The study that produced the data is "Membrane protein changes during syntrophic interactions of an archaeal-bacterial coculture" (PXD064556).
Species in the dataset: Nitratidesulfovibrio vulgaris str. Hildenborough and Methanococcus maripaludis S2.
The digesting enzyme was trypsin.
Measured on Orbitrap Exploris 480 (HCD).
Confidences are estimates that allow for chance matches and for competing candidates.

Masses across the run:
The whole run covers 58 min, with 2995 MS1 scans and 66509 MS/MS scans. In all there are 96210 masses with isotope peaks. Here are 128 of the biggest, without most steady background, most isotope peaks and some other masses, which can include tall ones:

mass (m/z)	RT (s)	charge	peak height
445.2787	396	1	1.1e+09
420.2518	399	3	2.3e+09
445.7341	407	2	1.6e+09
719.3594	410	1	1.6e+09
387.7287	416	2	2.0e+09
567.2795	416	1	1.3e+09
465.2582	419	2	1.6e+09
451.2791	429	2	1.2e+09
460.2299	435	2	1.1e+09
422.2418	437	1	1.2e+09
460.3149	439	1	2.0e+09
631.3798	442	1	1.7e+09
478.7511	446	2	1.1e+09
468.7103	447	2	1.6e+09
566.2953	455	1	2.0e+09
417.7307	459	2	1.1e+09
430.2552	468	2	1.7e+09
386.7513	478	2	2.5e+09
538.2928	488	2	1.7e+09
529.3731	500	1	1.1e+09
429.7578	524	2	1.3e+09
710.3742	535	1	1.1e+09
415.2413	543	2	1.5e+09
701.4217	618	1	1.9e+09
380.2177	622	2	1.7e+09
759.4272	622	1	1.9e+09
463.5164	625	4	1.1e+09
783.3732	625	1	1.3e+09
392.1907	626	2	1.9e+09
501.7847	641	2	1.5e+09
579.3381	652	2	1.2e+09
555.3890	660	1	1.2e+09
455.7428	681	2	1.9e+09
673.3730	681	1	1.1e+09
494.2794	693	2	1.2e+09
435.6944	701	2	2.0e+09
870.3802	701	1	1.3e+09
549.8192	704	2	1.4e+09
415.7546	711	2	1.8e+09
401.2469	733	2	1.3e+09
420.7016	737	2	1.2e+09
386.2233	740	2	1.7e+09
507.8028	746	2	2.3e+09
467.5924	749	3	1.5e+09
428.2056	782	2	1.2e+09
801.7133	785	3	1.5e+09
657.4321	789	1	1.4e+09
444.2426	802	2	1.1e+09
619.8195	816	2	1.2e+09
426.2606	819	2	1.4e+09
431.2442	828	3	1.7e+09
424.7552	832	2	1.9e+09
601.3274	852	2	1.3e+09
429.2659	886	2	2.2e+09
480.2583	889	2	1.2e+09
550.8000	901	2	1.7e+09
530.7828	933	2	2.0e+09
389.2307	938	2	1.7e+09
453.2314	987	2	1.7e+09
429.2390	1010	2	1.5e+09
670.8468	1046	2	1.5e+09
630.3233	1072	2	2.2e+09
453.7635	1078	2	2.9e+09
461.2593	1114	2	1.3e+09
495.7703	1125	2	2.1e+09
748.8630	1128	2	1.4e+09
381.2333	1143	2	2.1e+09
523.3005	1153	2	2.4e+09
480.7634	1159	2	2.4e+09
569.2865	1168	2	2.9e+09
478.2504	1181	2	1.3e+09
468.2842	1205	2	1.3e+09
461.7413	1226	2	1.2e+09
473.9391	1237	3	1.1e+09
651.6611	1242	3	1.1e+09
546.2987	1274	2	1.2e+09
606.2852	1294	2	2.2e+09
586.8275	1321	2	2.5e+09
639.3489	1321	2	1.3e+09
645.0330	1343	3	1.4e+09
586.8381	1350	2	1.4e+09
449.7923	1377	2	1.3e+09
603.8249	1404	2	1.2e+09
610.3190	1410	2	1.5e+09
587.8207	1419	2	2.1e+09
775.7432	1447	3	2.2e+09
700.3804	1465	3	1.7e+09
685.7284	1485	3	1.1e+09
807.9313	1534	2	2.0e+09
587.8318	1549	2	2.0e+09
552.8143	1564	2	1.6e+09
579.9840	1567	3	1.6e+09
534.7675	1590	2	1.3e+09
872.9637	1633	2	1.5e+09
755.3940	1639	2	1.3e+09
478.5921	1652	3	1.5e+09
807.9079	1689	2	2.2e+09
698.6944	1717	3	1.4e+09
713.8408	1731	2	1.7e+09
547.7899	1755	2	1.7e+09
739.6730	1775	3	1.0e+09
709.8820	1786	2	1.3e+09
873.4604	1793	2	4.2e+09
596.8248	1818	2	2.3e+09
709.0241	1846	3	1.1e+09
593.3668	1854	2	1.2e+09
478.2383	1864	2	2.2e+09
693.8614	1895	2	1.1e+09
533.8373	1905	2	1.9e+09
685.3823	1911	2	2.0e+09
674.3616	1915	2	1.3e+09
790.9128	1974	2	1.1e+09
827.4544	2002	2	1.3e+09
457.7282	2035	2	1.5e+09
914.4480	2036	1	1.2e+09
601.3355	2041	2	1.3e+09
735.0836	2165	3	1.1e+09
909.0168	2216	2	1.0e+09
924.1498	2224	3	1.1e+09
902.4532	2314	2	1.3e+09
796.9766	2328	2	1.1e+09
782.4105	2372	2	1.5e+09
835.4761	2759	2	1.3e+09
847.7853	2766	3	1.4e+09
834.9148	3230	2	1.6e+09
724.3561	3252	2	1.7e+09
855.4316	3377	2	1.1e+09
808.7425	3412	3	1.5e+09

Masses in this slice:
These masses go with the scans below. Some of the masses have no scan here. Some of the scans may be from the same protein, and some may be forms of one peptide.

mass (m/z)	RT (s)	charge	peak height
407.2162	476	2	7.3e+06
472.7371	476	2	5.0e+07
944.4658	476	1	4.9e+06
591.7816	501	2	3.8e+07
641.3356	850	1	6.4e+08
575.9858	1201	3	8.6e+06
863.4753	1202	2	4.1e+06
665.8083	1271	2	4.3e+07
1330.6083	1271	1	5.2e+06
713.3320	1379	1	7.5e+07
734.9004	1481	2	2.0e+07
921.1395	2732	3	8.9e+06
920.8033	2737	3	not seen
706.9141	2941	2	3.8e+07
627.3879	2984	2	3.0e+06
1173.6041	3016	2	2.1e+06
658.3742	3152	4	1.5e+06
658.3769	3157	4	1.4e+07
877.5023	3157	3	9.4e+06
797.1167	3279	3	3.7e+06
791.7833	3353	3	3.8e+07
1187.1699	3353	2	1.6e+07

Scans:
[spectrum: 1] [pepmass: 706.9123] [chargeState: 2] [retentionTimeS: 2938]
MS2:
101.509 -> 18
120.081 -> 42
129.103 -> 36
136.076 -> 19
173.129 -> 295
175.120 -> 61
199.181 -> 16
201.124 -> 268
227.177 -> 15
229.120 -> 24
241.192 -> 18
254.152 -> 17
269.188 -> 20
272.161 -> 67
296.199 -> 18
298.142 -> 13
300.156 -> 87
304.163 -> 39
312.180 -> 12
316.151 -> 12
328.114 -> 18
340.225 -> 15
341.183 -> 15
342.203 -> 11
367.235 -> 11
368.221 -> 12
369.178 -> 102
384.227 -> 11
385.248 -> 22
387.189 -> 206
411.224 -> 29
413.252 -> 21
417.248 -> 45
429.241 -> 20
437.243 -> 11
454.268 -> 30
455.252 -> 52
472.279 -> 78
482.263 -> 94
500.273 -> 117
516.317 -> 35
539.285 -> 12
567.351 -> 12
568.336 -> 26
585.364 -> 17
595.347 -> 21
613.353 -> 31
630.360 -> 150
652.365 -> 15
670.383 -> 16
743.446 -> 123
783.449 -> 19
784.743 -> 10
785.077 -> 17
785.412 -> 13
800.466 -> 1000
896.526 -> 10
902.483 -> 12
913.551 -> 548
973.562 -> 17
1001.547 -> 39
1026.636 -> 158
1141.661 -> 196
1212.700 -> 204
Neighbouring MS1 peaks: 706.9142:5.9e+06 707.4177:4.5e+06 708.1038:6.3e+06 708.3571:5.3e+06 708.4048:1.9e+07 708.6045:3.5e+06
Candidates: {"SLADLLGLNVLER": "99%"}
Protein: Bifunctional chorismate mutase/prephenate dehydratase (DVU_0462, Q72EV6, Nitratidesulfovibrio vulgaris)
Identified fragments:
ion	m/z
a2+	173.129
y1+	175.120
internal LL-CO	199.181
b2+	201.124
internal LL	227.177
internal DL	229.120
b3-H2O+	254.152
b3+	272.161
internal LAD	300.156
y2+	304.163
internal DLL	342.203
b4-H2O+	369.178
internal GLNV	384.227
b4+	387.189
y3+	417.248
a5+	472.279
b5-H2O+	482.263
b5+	500.273
y4+	516.317
a6+	585.364
b6-H2O+	595.347
b6+	613.353
y5+	630.360
b7-H2O+	652.365
b7+	670.383
y6+	743.446
y7+	800.466
y8-NH3+	896.526
y8+	913.551
y9+	1026.636
y10+	1141.661
y11+	1212.700

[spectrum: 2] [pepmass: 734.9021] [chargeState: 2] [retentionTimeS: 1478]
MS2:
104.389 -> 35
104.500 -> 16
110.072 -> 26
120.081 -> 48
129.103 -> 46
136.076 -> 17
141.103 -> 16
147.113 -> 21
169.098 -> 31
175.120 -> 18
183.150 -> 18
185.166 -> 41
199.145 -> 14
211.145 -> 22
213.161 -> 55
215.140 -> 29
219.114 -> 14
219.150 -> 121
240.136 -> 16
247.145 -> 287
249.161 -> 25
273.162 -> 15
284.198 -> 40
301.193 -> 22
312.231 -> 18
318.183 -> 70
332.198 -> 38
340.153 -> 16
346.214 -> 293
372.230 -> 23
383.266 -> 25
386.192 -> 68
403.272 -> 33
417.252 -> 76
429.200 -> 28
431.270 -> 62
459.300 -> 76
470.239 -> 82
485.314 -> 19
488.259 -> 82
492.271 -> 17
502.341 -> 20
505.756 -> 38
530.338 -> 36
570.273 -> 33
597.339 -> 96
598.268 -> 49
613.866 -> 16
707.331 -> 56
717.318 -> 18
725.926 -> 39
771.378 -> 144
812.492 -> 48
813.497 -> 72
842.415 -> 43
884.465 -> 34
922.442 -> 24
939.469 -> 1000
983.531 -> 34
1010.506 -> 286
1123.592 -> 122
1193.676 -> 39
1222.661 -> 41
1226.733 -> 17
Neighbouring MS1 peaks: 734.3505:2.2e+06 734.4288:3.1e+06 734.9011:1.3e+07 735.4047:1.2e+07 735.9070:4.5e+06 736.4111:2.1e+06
Candidates: {"FVVIAPAPADQQGR": "99%"}
Protein: Bifunctional chorismate mutase/prephenate dehydratase (DVU_0462, Q72EV6, Nitratidesulfovibrio vulgaris)
Identified fragments:
ion	m/z
imm(F)	120.081
internal AP-CO	141.103
internal AP	169.098
y1+	175.120
internal VI-CO	185.166
internal VV	199.145
internal VI	213.161
a2+	219.150
internal APA	240.136
b2+	247.145
internal VIA	284.198
internal VVI	312.231
b3+	346.214
internal VVIA	383.266
y7++	386.192
b4+	459.300
y9++	470.239
y4+	488.259
a5+	502.341
y10++	505.756
b5+	530.338
y7+	771.378
y8+	842.415
y9-NH3+	922.442
y9+	939.469
y10+	1010.506
y11+	1123.592
y12+	1222.661

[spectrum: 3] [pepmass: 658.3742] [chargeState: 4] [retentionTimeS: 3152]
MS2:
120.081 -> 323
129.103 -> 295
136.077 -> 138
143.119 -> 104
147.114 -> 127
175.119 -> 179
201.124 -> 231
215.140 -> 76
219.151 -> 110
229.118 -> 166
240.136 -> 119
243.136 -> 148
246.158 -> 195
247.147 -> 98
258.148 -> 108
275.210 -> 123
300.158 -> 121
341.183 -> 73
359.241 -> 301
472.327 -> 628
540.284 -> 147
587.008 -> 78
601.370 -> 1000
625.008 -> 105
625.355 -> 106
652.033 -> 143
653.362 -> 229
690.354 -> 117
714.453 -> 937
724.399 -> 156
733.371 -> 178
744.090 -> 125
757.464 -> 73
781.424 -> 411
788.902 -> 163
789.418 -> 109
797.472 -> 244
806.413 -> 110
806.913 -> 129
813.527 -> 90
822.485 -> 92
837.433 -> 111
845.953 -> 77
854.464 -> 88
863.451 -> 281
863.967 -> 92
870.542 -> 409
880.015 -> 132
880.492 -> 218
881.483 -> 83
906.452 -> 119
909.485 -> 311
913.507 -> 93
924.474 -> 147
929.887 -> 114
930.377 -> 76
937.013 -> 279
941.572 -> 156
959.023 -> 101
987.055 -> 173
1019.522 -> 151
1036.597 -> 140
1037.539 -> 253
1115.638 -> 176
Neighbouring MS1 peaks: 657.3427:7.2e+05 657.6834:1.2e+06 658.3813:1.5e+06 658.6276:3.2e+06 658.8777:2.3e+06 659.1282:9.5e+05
Candidates: {"EKTSMLFSLPDKAGALAGVLELLAR": "99%"}
Protein: Bifunctional chorismate mutase/prephenate dehydratase (DVU_0462, Q72EV6, Nitratidesulfovibrio vulgaris)
Identified fragments:
ion	m/z
imm(F)	120.081
y1+	175.119
internal SL	201.124
internal LE-CO	215.140
b2-H2O+	240.136
internal LE	243.136
y2+	246.158
b2+	258.148
b3-H2O+	341.183
y3+	359.241
y4+	472.327
internal PDKAGA	540.284
y5+	601.370
b6+	690.354
y6+	714.453
b15++	788.902
y16++	797.472
y7+	813.527
b7+	837.433
y8+	870.542
b8-H2O+	906.452
b18++	909.485
y9+	941.572
b19++	959.023
b9-H2O+	1019.522
b9+	1037.539

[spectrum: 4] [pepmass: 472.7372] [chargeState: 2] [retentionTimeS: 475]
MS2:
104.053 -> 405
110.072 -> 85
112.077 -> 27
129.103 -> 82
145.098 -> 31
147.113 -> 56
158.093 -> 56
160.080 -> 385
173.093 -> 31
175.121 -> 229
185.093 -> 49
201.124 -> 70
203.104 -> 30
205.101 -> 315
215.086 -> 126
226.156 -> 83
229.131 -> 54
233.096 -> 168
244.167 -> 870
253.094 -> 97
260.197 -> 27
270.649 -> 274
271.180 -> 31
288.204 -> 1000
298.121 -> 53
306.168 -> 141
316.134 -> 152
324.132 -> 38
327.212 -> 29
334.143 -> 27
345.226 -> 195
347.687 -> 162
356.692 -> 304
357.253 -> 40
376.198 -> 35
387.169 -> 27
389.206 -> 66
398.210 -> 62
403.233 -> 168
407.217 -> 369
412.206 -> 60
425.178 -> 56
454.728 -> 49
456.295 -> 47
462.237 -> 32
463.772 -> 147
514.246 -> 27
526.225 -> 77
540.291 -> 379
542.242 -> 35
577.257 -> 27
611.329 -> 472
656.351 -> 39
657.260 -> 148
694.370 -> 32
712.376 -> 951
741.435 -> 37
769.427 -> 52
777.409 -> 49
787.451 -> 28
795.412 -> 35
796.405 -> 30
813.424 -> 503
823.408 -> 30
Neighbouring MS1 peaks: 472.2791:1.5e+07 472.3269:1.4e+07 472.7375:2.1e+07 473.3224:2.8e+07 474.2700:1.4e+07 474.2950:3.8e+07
Candidates: {"MTTAHDIR": "99%"}
Protein: HPCH/HPAI aldolase family protein (DVU_0343, Q72F71, Nitratidesulfovibrio vulgaris)
Identified fragments:
ion	m/z
imm(M)	104.053
imm(H)	110.072
internal TA-CO	145.098
y1-NH3+	158.093
internal TA	173.093
y1+	175.121
internal TT-H2O	185.093
internal TT	203.104
a2+	205.101
b2-H2O+	215.086
b2+	233.096
internal HD	253.094
y4++	270.649
y2-NH3+	271.180
y2+	288.204
y5++	306.168
b3-H2O+	316.134
internal AHD	324.132
b3+	334.143
y6-H2O++	347.687
y6++	356.692
b4-H2O+	387.169
y7-H2O++	398.210
y3+	403.233
y7++	407.217
internal TAHD	425.178
a5+	514.246
y4+	540.291
b5+	542.242
y5+	611.329
y6-H2O+	694.370
y6+	712.376
y7-H2O+	795.412
y7-NH3+	796.405
y7+	813.424

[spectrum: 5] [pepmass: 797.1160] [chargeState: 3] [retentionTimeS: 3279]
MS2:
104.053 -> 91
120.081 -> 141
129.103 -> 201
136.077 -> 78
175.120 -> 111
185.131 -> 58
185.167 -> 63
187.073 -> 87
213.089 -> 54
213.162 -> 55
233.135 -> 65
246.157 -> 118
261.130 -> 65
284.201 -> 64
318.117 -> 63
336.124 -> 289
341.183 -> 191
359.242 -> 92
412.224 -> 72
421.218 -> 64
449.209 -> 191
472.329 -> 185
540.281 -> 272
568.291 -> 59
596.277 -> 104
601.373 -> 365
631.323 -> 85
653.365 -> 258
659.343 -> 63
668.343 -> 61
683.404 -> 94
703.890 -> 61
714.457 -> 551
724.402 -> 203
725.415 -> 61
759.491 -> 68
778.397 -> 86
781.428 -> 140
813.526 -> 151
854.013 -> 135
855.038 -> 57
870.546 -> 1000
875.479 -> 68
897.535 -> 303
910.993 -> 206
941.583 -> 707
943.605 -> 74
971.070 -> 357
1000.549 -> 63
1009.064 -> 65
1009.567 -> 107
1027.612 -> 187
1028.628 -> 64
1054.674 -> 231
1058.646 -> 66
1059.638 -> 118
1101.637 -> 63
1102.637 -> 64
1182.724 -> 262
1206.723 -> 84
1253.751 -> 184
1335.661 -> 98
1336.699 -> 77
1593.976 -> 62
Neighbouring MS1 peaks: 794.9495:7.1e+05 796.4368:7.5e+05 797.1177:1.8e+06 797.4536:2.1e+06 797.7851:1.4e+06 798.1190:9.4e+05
Compared with scan 3, the neutral mass is about 241.14 Da lighter. Recurring here: scan 3's y2+, y3+, y4+, y5+, y6+, y7+, y8+ and y9+. Shifted by that mass, divided by the ion's charge: scan 3's b6+ to 449.209 (b4+ here), b7+ to 596.277 (b5+ here), b15++ to 668.343 (b13++ here).
Candidates: {"TSM[Oxidation]LFSLPDKAGALAGVLELLAR": "99%"}
Protein: Bifunctional chorismate mutase/prephenate dehydratase (DVU_0462, Q72EV6, Nitratidesulfovibrio vulgaris)
Identified fragments:
ion	m/z
imm(M)	104.053
imm(F)	120.081
y1+	175.120
internal AL	185.131
internal VL-CO	185.167
internal PD	213.089
internal VL	213.162
internal M[Oxidation]L-CO	233.135
y2+	246.157
internal M[Oxidation]L	261.130
b3-H2O+	318.117
b3+	336.124
internal PDK	341.183
y3+	359.242
internal PDKA	412.224
b4+	449.209
y4+	472.329
internal PDKAGA	540.281
b5+	596.277
y5+	601.373
b13-H2O++	659.343
b13++	668.343
y6+	714.457
y7+	813.526
y17++	854.013
y8+	870.546
y18++	897.535
y9+	941.583
y19++	971.070
y20++	1027.612
y10+	1054.674
y12+	1182.724
y13+	1253.751
b13+	1335.661

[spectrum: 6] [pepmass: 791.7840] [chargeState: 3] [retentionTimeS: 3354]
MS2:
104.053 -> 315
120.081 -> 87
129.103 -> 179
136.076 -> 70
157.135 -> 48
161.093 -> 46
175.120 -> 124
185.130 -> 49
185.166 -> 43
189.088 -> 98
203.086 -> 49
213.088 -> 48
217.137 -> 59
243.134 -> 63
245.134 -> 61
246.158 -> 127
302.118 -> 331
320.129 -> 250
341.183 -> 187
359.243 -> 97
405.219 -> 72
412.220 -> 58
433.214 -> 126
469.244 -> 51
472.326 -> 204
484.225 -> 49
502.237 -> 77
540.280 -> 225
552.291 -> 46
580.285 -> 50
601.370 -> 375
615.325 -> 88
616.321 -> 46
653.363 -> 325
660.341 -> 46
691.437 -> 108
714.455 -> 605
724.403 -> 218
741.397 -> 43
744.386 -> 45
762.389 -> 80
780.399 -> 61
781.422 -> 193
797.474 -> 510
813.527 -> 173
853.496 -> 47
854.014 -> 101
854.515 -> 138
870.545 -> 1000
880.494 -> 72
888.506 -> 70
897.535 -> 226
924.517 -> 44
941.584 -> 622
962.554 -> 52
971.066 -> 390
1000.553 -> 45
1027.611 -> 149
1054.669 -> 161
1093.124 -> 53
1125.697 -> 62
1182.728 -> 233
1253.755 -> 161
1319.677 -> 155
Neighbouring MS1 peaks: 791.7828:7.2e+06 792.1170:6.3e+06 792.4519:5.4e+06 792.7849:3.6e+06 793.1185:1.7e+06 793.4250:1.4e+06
Compared with scan 5, this peptide measures about 16.00 Da lighter. Recurring here: scan 5's y9+, y10+, y12+, y13+, y17++, y18++, y19++ and y20++. Shifted by that mass, divided by the ion's charge: that scan's b3+ to 320.129, b4+ to 433.214, b5+ to 580.285, b13+ to 1319.677, b13++ to 660.341.
Candidates: {"TSMLFSLPDKAGALAGVLELLAR": "99%"}
Protein: Bifunctional chorismate mutase/prephenate dehydratase (DVU_0462, Q72EV6, Nitratidesulfovibrio vulgaris)
Identified fragments:
ion	m/z
imm(M)	104.053
imm(F)	120.081
internal AL-CO	157.135
a2+	161.093
y1+	175.120
internal AL	185.130
b2+	189.088
internal PD	213.088
internal ML-CO	217.137
internal LE	243.134
internal ML	245.134
y2+	246.158
b3-H2O+	302.118
b3+	320.129
internal PDK	341.183
y3+	359.243
a4+	405.219
internal PDKA	412.220
b4+	433.214
internal PDKAG	469.244
y4+	472.326
internal PDKAGA	540.280
a5+	552.291
b5+	580.285
y5+	601.370
b13++	660.341
y14++	691.437
y6+	714.455
b7-H2O+	762.389
b7+	780.399
y16++	797.474
y7+	813.527
y17++	854.014
y17++ isotope	854.515
y8+	870.545
y18++	897.535
y9+	941.584
y19-NH3++	962.554
y19++	971.066
y20++	1027.611
y10+	1054.669
y21++	1093.124
y11+	1125.697
y12+	1182.728
y13+	1253.755
b13+	1319.677

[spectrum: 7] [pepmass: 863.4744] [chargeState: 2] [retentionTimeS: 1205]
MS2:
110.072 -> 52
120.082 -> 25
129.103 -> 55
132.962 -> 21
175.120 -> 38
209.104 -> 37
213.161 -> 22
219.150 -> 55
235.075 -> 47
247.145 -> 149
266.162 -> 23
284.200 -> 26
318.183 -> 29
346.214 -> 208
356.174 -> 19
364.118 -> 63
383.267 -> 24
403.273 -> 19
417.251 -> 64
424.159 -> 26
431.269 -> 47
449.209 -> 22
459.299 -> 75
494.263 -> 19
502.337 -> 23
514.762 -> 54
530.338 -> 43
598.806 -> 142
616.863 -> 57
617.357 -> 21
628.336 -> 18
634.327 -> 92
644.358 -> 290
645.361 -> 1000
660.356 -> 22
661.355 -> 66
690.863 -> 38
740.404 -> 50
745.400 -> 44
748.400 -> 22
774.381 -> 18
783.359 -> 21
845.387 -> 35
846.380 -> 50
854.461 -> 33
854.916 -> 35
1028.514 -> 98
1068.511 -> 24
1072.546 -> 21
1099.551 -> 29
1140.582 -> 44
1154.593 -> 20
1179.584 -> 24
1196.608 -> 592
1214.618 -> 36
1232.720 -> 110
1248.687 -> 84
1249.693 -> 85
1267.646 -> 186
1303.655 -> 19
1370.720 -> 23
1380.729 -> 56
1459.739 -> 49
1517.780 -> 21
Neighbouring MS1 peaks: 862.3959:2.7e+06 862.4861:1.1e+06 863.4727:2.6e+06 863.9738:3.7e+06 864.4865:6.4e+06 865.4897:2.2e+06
Against scan 2, this peptide measures about 257.14 Da heavier. Shared peaks include that scan's b2+, b3+, b4+ and b5+. Moved by the same mass, divided by the ion's charge: that scan's y4+ to 745.400 (y6+ here), y7+ to 1028.514 (y9+ here), y7++ to 514.762 (y9++ here), y8+ to 1099.551 (y10+ here), y9+ to 1196.608 (y11+ here).
Candidates: {"FVVIAPAPADQQGREK": "90%"}
Protein: Bifunctional chorismate mutase/prephenate dehydratase (DVU_0462, Q72EV6, Nitratidesulfovibrio vulgaris)
Identified fragments:
ion	m/z
imm(F)	120.082
y1-H2O+	129.103
internal VI	213.161
a2+	219.150
b2+	247.145
internal VIA	284.200
b3+	346.214
internal VVIA	383.267
b4+	459.299
y9++	514.762
b5+	530.338
y11++	598.806
y12++	634.327
y13++	690.863
y14++	740.404
y6+	745.400
precursor-H2O++	854.461
y9+	1028.514
y10+	1099.551
y11-NH3+	1179.584
y11+	1196.608
y12+	1267.646
y13+	1380.729

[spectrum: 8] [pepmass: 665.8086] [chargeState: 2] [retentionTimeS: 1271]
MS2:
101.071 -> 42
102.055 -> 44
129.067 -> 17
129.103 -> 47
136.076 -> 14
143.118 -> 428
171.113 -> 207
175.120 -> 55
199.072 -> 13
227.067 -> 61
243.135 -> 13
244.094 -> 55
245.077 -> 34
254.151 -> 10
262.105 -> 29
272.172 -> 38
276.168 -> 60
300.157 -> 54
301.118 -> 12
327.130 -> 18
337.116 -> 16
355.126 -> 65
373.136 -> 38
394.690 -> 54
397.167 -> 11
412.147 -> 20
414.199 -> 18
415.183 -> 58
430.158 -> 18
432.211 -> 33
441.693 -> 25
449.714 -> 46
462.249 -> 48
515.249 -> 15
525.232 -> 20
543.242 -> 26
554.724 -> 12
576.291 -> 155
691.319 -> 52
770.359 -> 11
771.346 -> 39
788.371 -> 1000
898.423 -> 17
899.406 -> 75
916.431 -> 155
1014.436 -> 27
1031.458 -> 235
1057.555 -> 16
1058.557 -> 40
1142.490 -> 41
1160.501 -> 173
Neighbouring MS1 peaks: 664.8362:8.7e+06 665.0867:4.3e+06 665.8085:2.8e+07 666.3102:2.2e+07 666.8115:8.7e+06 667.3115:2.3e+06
Candidates: {"GIEDQPDNWTR": "99%"}
Protein: Bifunctional chorismate mutase/prephenate dehydratase (DVU_0462, Q72EV6, Nitratidesulfovibrio vulgaris)
Identified fragments:
ion	m/z
imm(Q)	101.071
imm(E)	102.055
a2+	143.118
b2+	171.113
y1+	175.120
internal ED-H2O	227.067
internal IE	243.135
internal DQ	244.094
internal ED	245.077
y2+	276.168
b3+	300.157
internal PDN	327.130
internal EDQ-H2O	355.126
internal EDQ	373.136
y6++	394.690
b4+	415.183
y7-H2O++	449.714
y3+	462.249
a5+	515.249
b5-H2O+	525.232
b5+	543.242
y4+	576.291
y5+	691.319
y6-H2O+	770.359
y6-NH3+	771.346
y6+	788.371
y7-H2O+	898.423
y7-NH3+	899.406
y7+	916.431
y8-NH3+	1014.436
y8+	1031.458
y9-H2O+	1142.490
y9+	1160.501

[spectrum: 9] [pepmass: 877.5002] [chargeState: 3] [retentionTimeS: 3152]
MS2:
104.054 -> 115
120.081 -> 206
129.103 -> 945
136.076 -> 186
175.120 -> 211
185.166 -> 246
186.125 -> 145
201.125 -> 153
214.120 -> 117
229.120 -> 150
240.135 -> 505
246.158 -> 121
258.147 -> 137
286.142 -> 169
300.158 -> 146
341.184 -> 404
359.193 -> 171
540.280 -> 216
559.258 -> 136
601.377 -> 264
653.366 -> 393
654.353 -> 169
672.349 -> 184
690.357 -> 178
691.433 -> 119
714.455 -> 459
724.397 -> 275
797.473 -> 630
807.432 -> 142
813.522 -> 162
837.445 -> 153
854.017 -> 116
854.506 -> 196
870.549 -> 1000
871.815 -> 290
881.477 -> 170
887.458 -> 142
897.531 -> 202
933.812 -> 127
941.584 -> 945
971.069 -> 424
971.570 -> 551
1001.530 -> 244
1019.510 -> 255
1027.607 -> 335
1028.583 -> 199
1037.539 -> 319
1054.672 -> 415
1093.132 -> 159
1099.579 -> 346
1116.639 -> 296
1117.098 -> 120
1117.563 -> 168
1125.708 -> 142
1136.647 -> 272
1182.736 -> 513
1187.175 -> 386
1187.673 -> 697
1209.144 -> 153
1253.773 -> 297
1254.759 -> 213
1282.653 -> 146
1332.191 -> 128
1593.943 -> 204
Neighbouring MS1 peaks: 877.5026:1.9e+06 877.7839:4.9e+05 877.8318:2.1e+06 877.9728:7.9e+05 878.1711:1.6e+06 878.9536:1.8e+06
The same neutral mass as scan 3, at another charge and at about the same time. Shared peaks include scan 3's y1+, y2+, y5+, y6+, y7+, y8+, y9+ and y16++.
Candidates: {"EKTSMLFSLPDKAGALAGVLELLAR": "99%"}
Protein: Bifunctional chorismate mutase/prephenate dehydratase (DVU_0462, Q72EV6, Nitratidesulfovibrio vulgaris)
Identified fragments:
ion	m/z
imm(M)	104.054
imm(F)	120.081
y1+	175.120
internal SL	201.125
b2-H2O+	240.135
y2+	246.158
b2+	258.147
b3-H2O+	341.184
b3+	359.193
internal PDKAGA	540.280
b5-H2O+	559.258
y5+	601.377
b6-H2O+	672.349
b6+	690.357
y14++	691.433
y6+	714.455
y16++	797.473
y7+	813.522
y17++	854.017
y8+	870.549
precursor-NH3+++	871.815
y18++	897.531
y9+	941.584
y19++	971.069
y19++ isotope	971.570
y20++	1027.607
b9+	1037.539
y10+	1054.672
y21++	1093.132
b10-NH3+	1117.563
y11+	1125.708
y22++	1136.647
y12+	1182.736
y23++	1187.175
y23++ isotope	1187.673
y13+	1253.773
y16+	1593.943

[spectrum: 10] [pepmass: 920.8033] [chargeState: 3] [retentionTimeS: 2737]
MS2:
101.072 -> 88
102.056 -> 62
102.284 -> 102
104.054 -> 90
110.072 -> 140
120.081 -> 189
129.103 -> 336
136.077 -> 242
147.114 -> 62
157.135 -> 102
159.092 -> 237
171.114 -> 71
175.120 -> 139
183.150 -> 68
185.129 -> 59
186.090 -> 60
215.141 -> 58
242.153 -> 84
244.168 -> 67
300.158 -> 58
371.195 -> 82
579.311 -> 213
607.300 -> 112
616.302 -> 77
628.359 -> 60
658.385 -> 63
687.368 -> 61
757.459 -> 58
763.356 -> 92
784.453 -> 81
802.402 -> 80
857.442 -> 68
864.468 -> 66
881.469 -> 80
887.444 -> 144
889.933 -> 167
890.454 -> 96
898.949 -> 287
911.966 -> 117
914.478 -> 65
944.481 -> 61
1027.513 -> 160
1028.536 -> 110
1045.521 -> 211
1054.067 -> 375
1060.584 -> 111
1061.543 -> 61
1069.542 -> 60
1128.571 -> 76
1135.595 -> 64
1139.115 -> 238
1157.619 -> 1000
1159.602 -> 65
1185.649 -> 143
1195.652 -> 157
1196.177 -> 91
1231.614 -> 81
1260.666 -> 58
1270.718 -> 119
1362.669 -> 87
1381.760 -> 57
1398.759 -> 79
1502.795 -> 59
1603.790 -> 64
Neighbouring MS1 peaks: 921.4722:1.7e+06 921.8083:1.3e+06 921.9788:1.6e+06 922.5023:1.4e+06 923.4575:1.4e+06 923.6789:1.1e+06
Candidates: {"MQRGEATIGTWMQLPSTDVAEILGR": "90%"}
Protein: HPCH/HPAI aldolase family protein (DVU_0343, Q72F71, Nitratidesulfovibrio vulgaris)
Identified fragments:
ion	m/z
imm(Q)	101.072
imm(E)	102.056
imm(M)	104.054
imm(W)	159.092
y1+	175.120
internal VAE	300.158
y11++	579.311
b11-H2O++	607.300
b11++	616.302
y6+	658.385
y7+	757.459
b14++	802.402
b8+	887.444
b10-H2O+	1027.513
b10+	1045.521
y10+	1060.584
y21-H2O++	1135.595
y11+	1157.619
y12+	1270.718
y13+	1398.759
b14+	1603.790

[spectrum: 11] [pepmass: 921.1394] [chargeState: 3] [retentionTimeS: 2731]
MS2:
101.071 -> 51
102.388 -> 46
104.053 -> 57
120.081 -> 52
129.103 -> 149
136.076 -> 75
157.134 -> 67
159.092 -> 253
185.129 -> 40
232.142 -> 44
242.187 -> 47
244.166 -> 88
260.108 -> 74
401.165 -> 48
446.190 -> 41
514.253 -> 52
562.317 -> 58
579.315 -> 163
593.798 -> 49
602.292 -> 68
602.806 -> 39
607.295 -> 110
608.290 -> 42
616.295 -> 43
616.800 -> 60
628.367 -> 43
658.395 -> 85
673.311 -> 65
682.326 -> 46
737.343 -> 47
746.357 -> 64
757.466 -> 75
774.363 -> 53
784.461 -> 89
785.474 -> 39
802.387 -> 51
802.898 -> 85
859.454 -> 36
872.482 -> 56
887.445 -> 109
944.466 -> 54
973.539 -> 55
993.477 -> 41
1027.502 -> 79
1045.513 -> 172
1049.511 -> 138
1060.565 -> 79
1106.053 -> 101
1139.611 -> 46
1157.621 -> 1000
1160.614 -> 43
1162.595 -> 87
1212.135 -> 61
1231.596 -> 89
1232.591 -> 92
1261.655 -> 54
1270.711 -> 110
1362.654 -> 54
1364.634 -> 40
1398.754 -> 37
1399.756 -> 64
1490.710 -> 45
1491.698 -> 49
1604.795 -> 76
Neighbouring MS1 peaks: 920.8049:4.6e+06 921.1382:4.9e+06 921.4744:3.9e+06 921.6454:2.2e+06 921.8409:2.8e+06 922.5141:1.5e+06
Candidates: {"MQRGEATIGTWMQLPSTDVAEILGR via the M+1 peak": "95%"}
Protein: HPCH/HPAI aldolase family protein (DVU_0343, Q72F71, Nitratidesulfovibrio vulgaris)
Identified fragments:
ion	m/z
imm(Q)	101.071
imm(M)	104.053
imm(W)	159.092
y2+	232.142
b2+	260.108
internal WMQ	446.190
b10-H2O++	514.253
y11++	579.315
b11-H2O++	607.295
b11++	616.295
b11++ isotope	616.800
y6+	658.395
b6+	673.311
b13-NH3++	737.343
y7+	757.466
b7+	774.363
b14++	802.387
a8+	859.454
y8+	872.482
b8+	887.445
b9+	944.466
y9+	973.539
b18-H2O++	993.477
b10-H2O+	1027.502
b10+	1045.513
y10+	1060.565
y11-H2O+	1139.611
y11+	1157.621
b11+	1231.596
b11+ isotope	1232.591
y12+	1270.711
b12+	1362.654
y13+	1398.754
y13+ isotope	1399.756
b13+	1490.710

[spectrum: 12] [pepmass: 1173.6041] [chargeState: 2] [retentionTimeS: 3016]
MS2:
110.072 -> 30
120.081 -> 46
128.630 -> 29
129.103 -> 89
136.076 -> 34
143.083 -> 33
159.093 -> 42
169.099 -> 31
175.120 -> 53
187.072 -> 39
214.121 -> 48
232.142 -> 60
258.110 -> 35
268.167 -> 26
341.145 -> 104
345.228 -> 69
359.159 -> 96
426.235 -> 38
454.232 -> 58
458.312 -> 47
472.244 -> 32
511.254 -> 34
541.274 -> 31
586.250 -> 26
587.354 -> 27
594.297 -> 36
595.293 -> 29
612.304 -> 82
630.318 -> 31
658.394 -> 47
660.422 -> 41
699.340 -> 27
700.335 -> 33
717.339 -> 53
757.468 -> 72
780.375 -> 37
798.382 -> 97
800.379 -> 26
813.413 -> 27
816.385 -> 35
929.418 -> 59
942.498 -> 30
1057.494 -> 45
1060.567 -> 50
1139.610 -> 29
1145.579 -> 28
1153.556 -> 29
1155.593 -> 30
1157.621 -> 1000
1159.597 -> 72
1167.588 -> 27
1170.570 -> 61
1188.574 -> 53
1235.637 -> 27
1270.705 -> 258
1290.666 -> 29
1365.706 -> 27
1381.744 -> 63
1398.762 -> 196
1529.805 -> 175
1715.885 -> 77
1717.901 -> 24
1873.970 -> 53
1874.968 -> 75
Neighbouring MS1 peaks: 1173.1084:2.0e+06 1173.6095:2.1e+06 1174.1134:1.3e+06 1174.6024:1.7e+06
Candidates: {"GEATIGTWMQLPSTDVAEILGR via the M+1 peak": "99%"}
Protein: HPCH/HPAI aldolase family protein (DVU_0343, Q72F71, Nitratidesulfovibrio vulgaris)
Identified fragments:
ion	m/z
imm(W)	159.093
y1+	175.120
b2+	187.072
y2+	232.142
b3+	258.110
b4-H2O+	341.145
y3+	345.228
b4+	359.159
internal QLPS	426.235
b5-H2O+	454.232
y4+	458.312
b5+	472.244
b6-H2O+	511.254
y5+	587.354
b7-H2O+	612.304
b7+	630.318
y6+	658.394
y7+	757.468
b8-H2O+	798.382
b8+	816.385
b9-H2O+	929.418
b10-H2O+	1057.494
y10+	1060.567
y11-H2O+	1139.610
y11+	1157.621
b11-H2O+	1170.570
b11+	1188.574
y12+	1270.705
y13-NH3+	1381.744
y13+	1398.762
y14+	1529.805
y15+	1715.885
y17+	1873.970
y17+ isotope	1874.968

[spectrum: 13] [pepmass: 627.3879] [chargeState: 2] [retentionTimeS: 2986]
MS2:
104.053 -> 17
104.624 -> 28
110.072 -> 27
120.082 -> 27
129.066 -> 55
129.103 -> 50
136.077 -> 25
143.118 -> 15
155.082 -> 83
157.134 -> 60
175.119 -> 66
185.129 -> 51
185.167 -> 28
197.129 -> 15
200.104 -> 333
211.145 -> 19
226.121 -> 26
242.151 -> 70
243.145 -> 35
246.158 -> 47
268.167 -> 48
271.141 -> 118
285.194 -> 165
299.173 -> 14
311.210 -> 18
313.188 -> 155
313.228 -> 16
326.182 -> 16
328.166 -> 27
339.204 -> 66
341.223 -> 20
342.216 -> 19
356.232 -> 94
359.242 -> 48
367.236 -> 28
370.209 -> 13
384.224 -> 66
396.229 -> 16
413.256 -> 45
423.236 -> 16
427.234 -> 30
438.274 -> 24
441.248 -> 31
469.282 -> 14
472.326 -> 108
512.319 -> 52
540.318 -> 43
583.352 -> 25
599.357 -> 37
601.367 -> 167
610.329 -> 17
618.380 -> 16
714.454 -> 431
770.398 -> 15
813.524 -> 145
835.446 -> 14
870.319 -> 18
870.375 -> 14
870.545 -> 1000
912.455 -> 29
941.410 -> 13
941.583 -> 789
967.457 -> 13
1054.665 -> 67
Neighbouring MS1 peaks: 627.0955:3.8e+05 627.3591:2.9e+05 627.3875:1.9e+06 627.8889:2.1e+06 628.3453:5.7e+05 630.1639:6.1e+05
Against scan 6, the neutral mass is about 1119.57 Da lighter. Shared peaks include scan 6's y3+, y4+, y5+, y6+, y7+, y8+, y9+ and y10+. Shifted by that mass: scan 6's b13+ to 200.104 (b3+ here).
Candidates: {"AGALAGVLELLAR": "99%"}
Protein: Bifunctional chorismate mutase/prephenate dehydratase (DVU_0462, Q72EV6, Nitratidesulfovibrio vulgaris)
Identified fragments:
ion	m/z
b2+	129.066
internal AL-CO	157.134
y1+	175.119
internal AL	185.129
b3+	200.104
internal GAL	242.151
y2+	246.158
a4+	285.194
b4+	313.188
y3-NH3+	342.216
a5+	356.232
y3+	359.242
b5+	384.224
a6+	413.256
b6-H2O+	423.236
b6+	441.248
y4+	472.326
a7+	512.319
b7+	540.318
y5+	601.367
precursor-H2O++	618.380
y6+	714.454
y7+	813.524
y8+	870.545
y9+	941.583
y10+	1054.665

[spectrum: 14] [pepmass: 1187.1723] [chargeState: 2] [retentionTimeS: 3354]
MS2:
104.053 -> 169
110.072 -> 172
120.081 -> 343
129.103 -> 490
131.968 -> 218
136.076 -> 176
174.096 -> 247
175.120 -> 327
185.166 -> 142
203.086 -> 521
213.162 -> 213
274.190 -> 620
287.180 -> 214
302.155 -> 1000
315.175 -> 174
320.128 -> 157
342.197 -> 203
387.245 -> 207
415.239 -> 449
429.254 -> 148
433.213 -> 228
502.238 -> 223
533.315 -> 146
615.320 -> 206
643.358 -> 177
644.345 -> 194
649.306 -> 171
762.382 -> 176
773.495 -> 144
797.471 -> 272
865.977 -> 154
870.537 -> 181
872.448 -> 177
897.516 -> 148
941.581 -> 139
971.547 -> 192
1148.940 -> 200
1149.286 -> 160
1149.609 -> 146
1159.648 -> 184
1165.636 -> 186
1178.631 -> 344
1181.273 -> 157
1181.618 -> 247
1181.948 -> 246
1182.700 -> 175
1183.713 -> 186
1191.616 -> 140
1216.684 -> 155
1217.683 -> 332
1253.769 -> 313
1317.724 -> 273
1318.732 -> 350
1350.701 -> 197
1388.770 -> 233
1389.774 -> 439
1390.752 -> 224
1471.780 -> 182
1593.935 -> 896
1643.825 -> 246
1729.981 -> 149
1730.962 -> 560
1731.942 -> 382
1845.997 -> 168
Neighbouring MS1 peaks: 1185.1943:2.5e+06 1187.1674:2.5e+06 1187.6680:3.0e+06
The same neutral mass as scan 6, at another charge and at about the same time. Recurring here: scan 6's b3+, b4+, y1+, y8+, y9+, y13+, y16++ and y18++.
Candidates: {"TSMLFSLPDKAGALAGVLELLAR": "90%"}
Protein: Bifunctional chorismate mutase/prephenate dehydratase (DVU_0462, Q72EV6, Nitratidesulfovibrio vulgaris)
Identified fragments:
ion	m/z
imm(M)	104.053
imm(F)	120.081
y1+	175.120
b3+	320.128
b4+	433.213
b6-H2O+	649.306
b7-H2O+	762.382
y16++	797.471
y8+	870.537
y18++	897.516
y9+	941.581
precursor-NH3++	1178.631
y12+	1182.700
y12+ isotope	1183.713
b11+	1191.616
y13+	1253.769
y16+	1593.935

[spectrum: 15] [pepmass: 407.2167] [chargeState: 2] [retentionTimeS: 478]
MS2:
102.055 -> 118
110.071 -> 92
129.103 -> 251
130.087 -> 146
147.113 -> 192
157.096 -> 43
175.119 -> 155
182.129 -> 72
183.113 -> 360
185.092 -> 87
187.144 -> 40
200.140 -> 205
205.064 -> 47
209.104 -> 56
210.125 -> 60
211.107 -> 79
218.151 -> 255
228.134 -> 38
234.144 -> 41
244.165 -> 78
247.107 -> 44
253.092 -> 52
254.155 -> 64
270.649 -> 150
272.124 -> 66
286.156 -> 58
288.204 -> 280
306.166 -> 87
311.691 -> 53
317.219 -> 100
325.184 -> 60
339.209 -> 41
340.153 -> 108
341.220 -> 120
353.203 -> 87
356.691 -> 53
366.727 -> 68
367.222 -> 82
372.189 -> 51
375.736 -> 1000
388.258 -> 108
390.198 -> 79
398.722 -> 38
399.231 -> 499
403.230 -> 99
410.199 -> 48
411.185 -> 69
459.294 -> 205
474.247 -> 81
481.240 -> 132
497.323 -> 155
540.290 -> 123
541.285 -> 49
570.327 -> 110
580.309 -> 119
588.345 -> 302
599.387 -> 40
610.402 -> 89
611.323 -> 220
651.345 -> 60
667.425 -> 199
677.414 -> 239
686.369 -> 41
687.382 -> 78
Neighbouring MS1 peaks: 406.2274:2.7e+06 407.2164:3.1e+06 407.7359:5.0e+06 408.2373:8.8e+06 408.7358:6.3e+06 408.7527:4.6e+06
Compared with scan 4, the neutral mass is about 131.04 Da lighter. Shared peaks include scan 4's y1+, y2+, y3+, y4+, y4++, y5+, y5++ and y6++.
Candidates: {"TTAHDIR": "99%"}
Protein: HPCH/HPAI aldolase family protein (DVU_0343, Q72F71, Nitratidesulfovibrio vulgaris)
Identified fragments:
ion	m/z
imm(H)	110.071
y1+	175.119
b2-H2O+	185.092
y4++	270.649
y2+	288.204
y5++	306.166
y6++	356.691
y3+	403.230
y4+	540.290
y5+	611.323
Likely also present: M[Oxidation]GIRPPK (2+), giving y1+ 147.113, b2+ 205.064, y2+ 244.165, y3+ 341.220, b4+ 474.247, y4+ 497.323, y5+ 610.402, y6+ 667.425

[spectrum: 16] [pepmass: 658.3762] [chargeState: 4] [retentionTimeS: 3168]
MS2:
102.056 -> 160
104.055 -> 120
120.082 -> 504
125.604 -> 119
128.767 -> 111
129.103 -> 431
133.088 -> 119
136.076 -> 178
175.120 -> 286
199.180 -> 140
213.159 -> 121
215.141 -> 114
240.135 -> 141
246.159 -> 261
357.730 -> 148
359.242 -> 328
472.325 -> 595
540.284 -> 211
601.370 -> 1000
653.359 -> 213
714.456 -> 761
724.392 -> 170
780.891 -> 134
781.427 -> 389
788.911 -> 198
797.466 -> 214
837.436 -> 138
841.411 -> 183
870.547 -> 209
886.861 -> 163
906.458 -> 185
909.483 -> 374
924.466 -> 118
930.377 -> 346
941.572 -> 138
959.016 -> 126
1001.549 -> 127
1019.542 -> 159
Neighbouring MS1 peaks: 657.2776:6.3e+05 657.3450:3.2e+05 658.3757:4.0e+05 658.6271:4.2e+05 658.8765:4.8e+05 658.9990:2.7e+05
The same neutral mass as scan 9, in a different charge state and at about the same time. Shared peaks include scan 9's y1+, y2+, y5+, y6+, y8+, y9+ and y16++.
Candidates: {"EKTSMLFSLPDKAGALAGVLELLAR": "99%"}
Protein: Bifunctional chorismate mutase/prephenate dehydratase (DVU_0462, Q72EV6, Nitratidesulfovibrio vulgaris)
Identified fragments:
ion	m/z
a1+	102.056
imm(M)	104.055
imm(F)	120.082
y1+	175.120
internal VL	213.159
b2-H2O+	240.135
y2+	246.159
y6++	357.730
y3+	359.242
y4+	472.325
internal PDKAGA	540.284
y5+	601.370
y6+	714.456
b15++	788.911
y16++	797.466
y8+	870.547
b18++	909.483
b8+	924.466
y9+	941.572
b19++	959.016
b9-H2O+	1019.542

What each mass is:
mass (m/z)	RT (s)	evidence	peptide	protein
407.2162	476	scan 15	TTAHDIR	HPCH/HPAI aldolase family protein (Q72F71)
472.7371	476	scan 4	MTTAHDIR	HPCH/HPAI aldolase family protein (Q72F71)
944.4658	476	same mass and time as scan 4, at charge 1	MTTAHDIR	HPCH/HPAI aldolase family protein (Q72F71)
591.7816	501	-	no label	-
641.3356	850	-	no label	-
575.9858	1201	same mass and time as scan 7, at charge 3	FVVIAPAPADQQGREK	Bifunctional chorismate mutase/prephenate dehydratase (Q72EV6)
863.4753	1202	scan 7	FVVIAPAPADQQGREK	Bifunctional chorismate mutase/prephenate dehydratase (Q72EV6)
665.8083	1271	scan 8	GIEDQPDNWTR	Bifunctional chorismate mutase/prephenate dehydratase (Q72EV6)
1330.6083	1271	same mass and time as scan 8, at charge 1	GIEDQPDNWTR	Bifunctional chorismate mutase/prephenate dehydratase (Q72EV6)
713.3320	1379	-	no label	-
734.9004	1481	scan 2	FVVIAPAPADQQGR	Bifunctional chorismate mutase/prephenate dehydratase (Q72EV6)
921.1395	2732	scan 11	MQRGEATIGTWMQLPSTDVAEILGR via the M+1 peak	HPCH/HPAI aldolase family protein (Q72F71)
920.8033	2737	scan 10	MQRGEATIGTWMQLPSTDVAEILGR	HPCH/HPAI aldolase family protein (Q72F71)
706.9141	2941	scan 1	SLADLLGLNVLER	Bifunctional chorismate mutase/prephenate dehydratase (Q72EV6)
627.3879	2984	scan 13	AGALAGVLELLAR	Bifunctional chorismate mutase/prephenate dehydratase (Q72EV6)
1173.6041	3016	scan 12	GEATIGTWMQLPSTDVAEILGR via the M+1 peak	HPCH/HPAI aldolase family protein (Q72F71)
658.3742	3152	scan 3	EKTSMLFSLPDKAGALAGVLELLAR	Bifunctional chorismate mutase/prephenate dehydratase (Q72EV6)
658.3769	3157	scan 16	EKTSMLFSLPDKAGALAGVLELLAR	Bifunctional chorismate mutase/prephenate dehydratase (Q72EV6)
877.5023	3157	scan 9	EKTSMLFSLPDKAGALAGVLELLAR	Bifunctional chorismate mutase/prephenate dehydratase (Q72EV6)
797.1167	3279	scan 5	TSM[Oxidation]LFSLPDKAGALAGVLELLAR	Bifunctional chorismate mutase/prephenate dehydratase (Q72EV6)
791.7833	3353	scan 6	TSMLFSLPDKAGALAGVLELLAR	Bifunctional chorismate mutase/prephenate dehydratase (Q72EV6)
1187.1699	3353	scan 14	TSMLFSLPDKAGALAGVLELLAR	Bifunctional chorismate mutase/prephenate dehydratase (Q72EV6)

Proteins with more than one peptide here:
- Scans 1, 2, 3, 5, 6, 7, 8, 9, 13, 14 and 16: 7 peptides of Bifunctional chorismate mutase/prephenate dehydratase (DVU_0462, Q72EV6, Nitratidesulfovibrio vulgaris). These scans cover residues 248-310 of its 391 residues.
- Scans 4, 10, 11, 12 and 15: 4 peptides of HPCH/HPAI aldolase family protein (DVU_0343, Q72F71, Nitratidesulfovibrio vulgaris). These scans cover residues 1-8 and 11-35 of its 260 residues.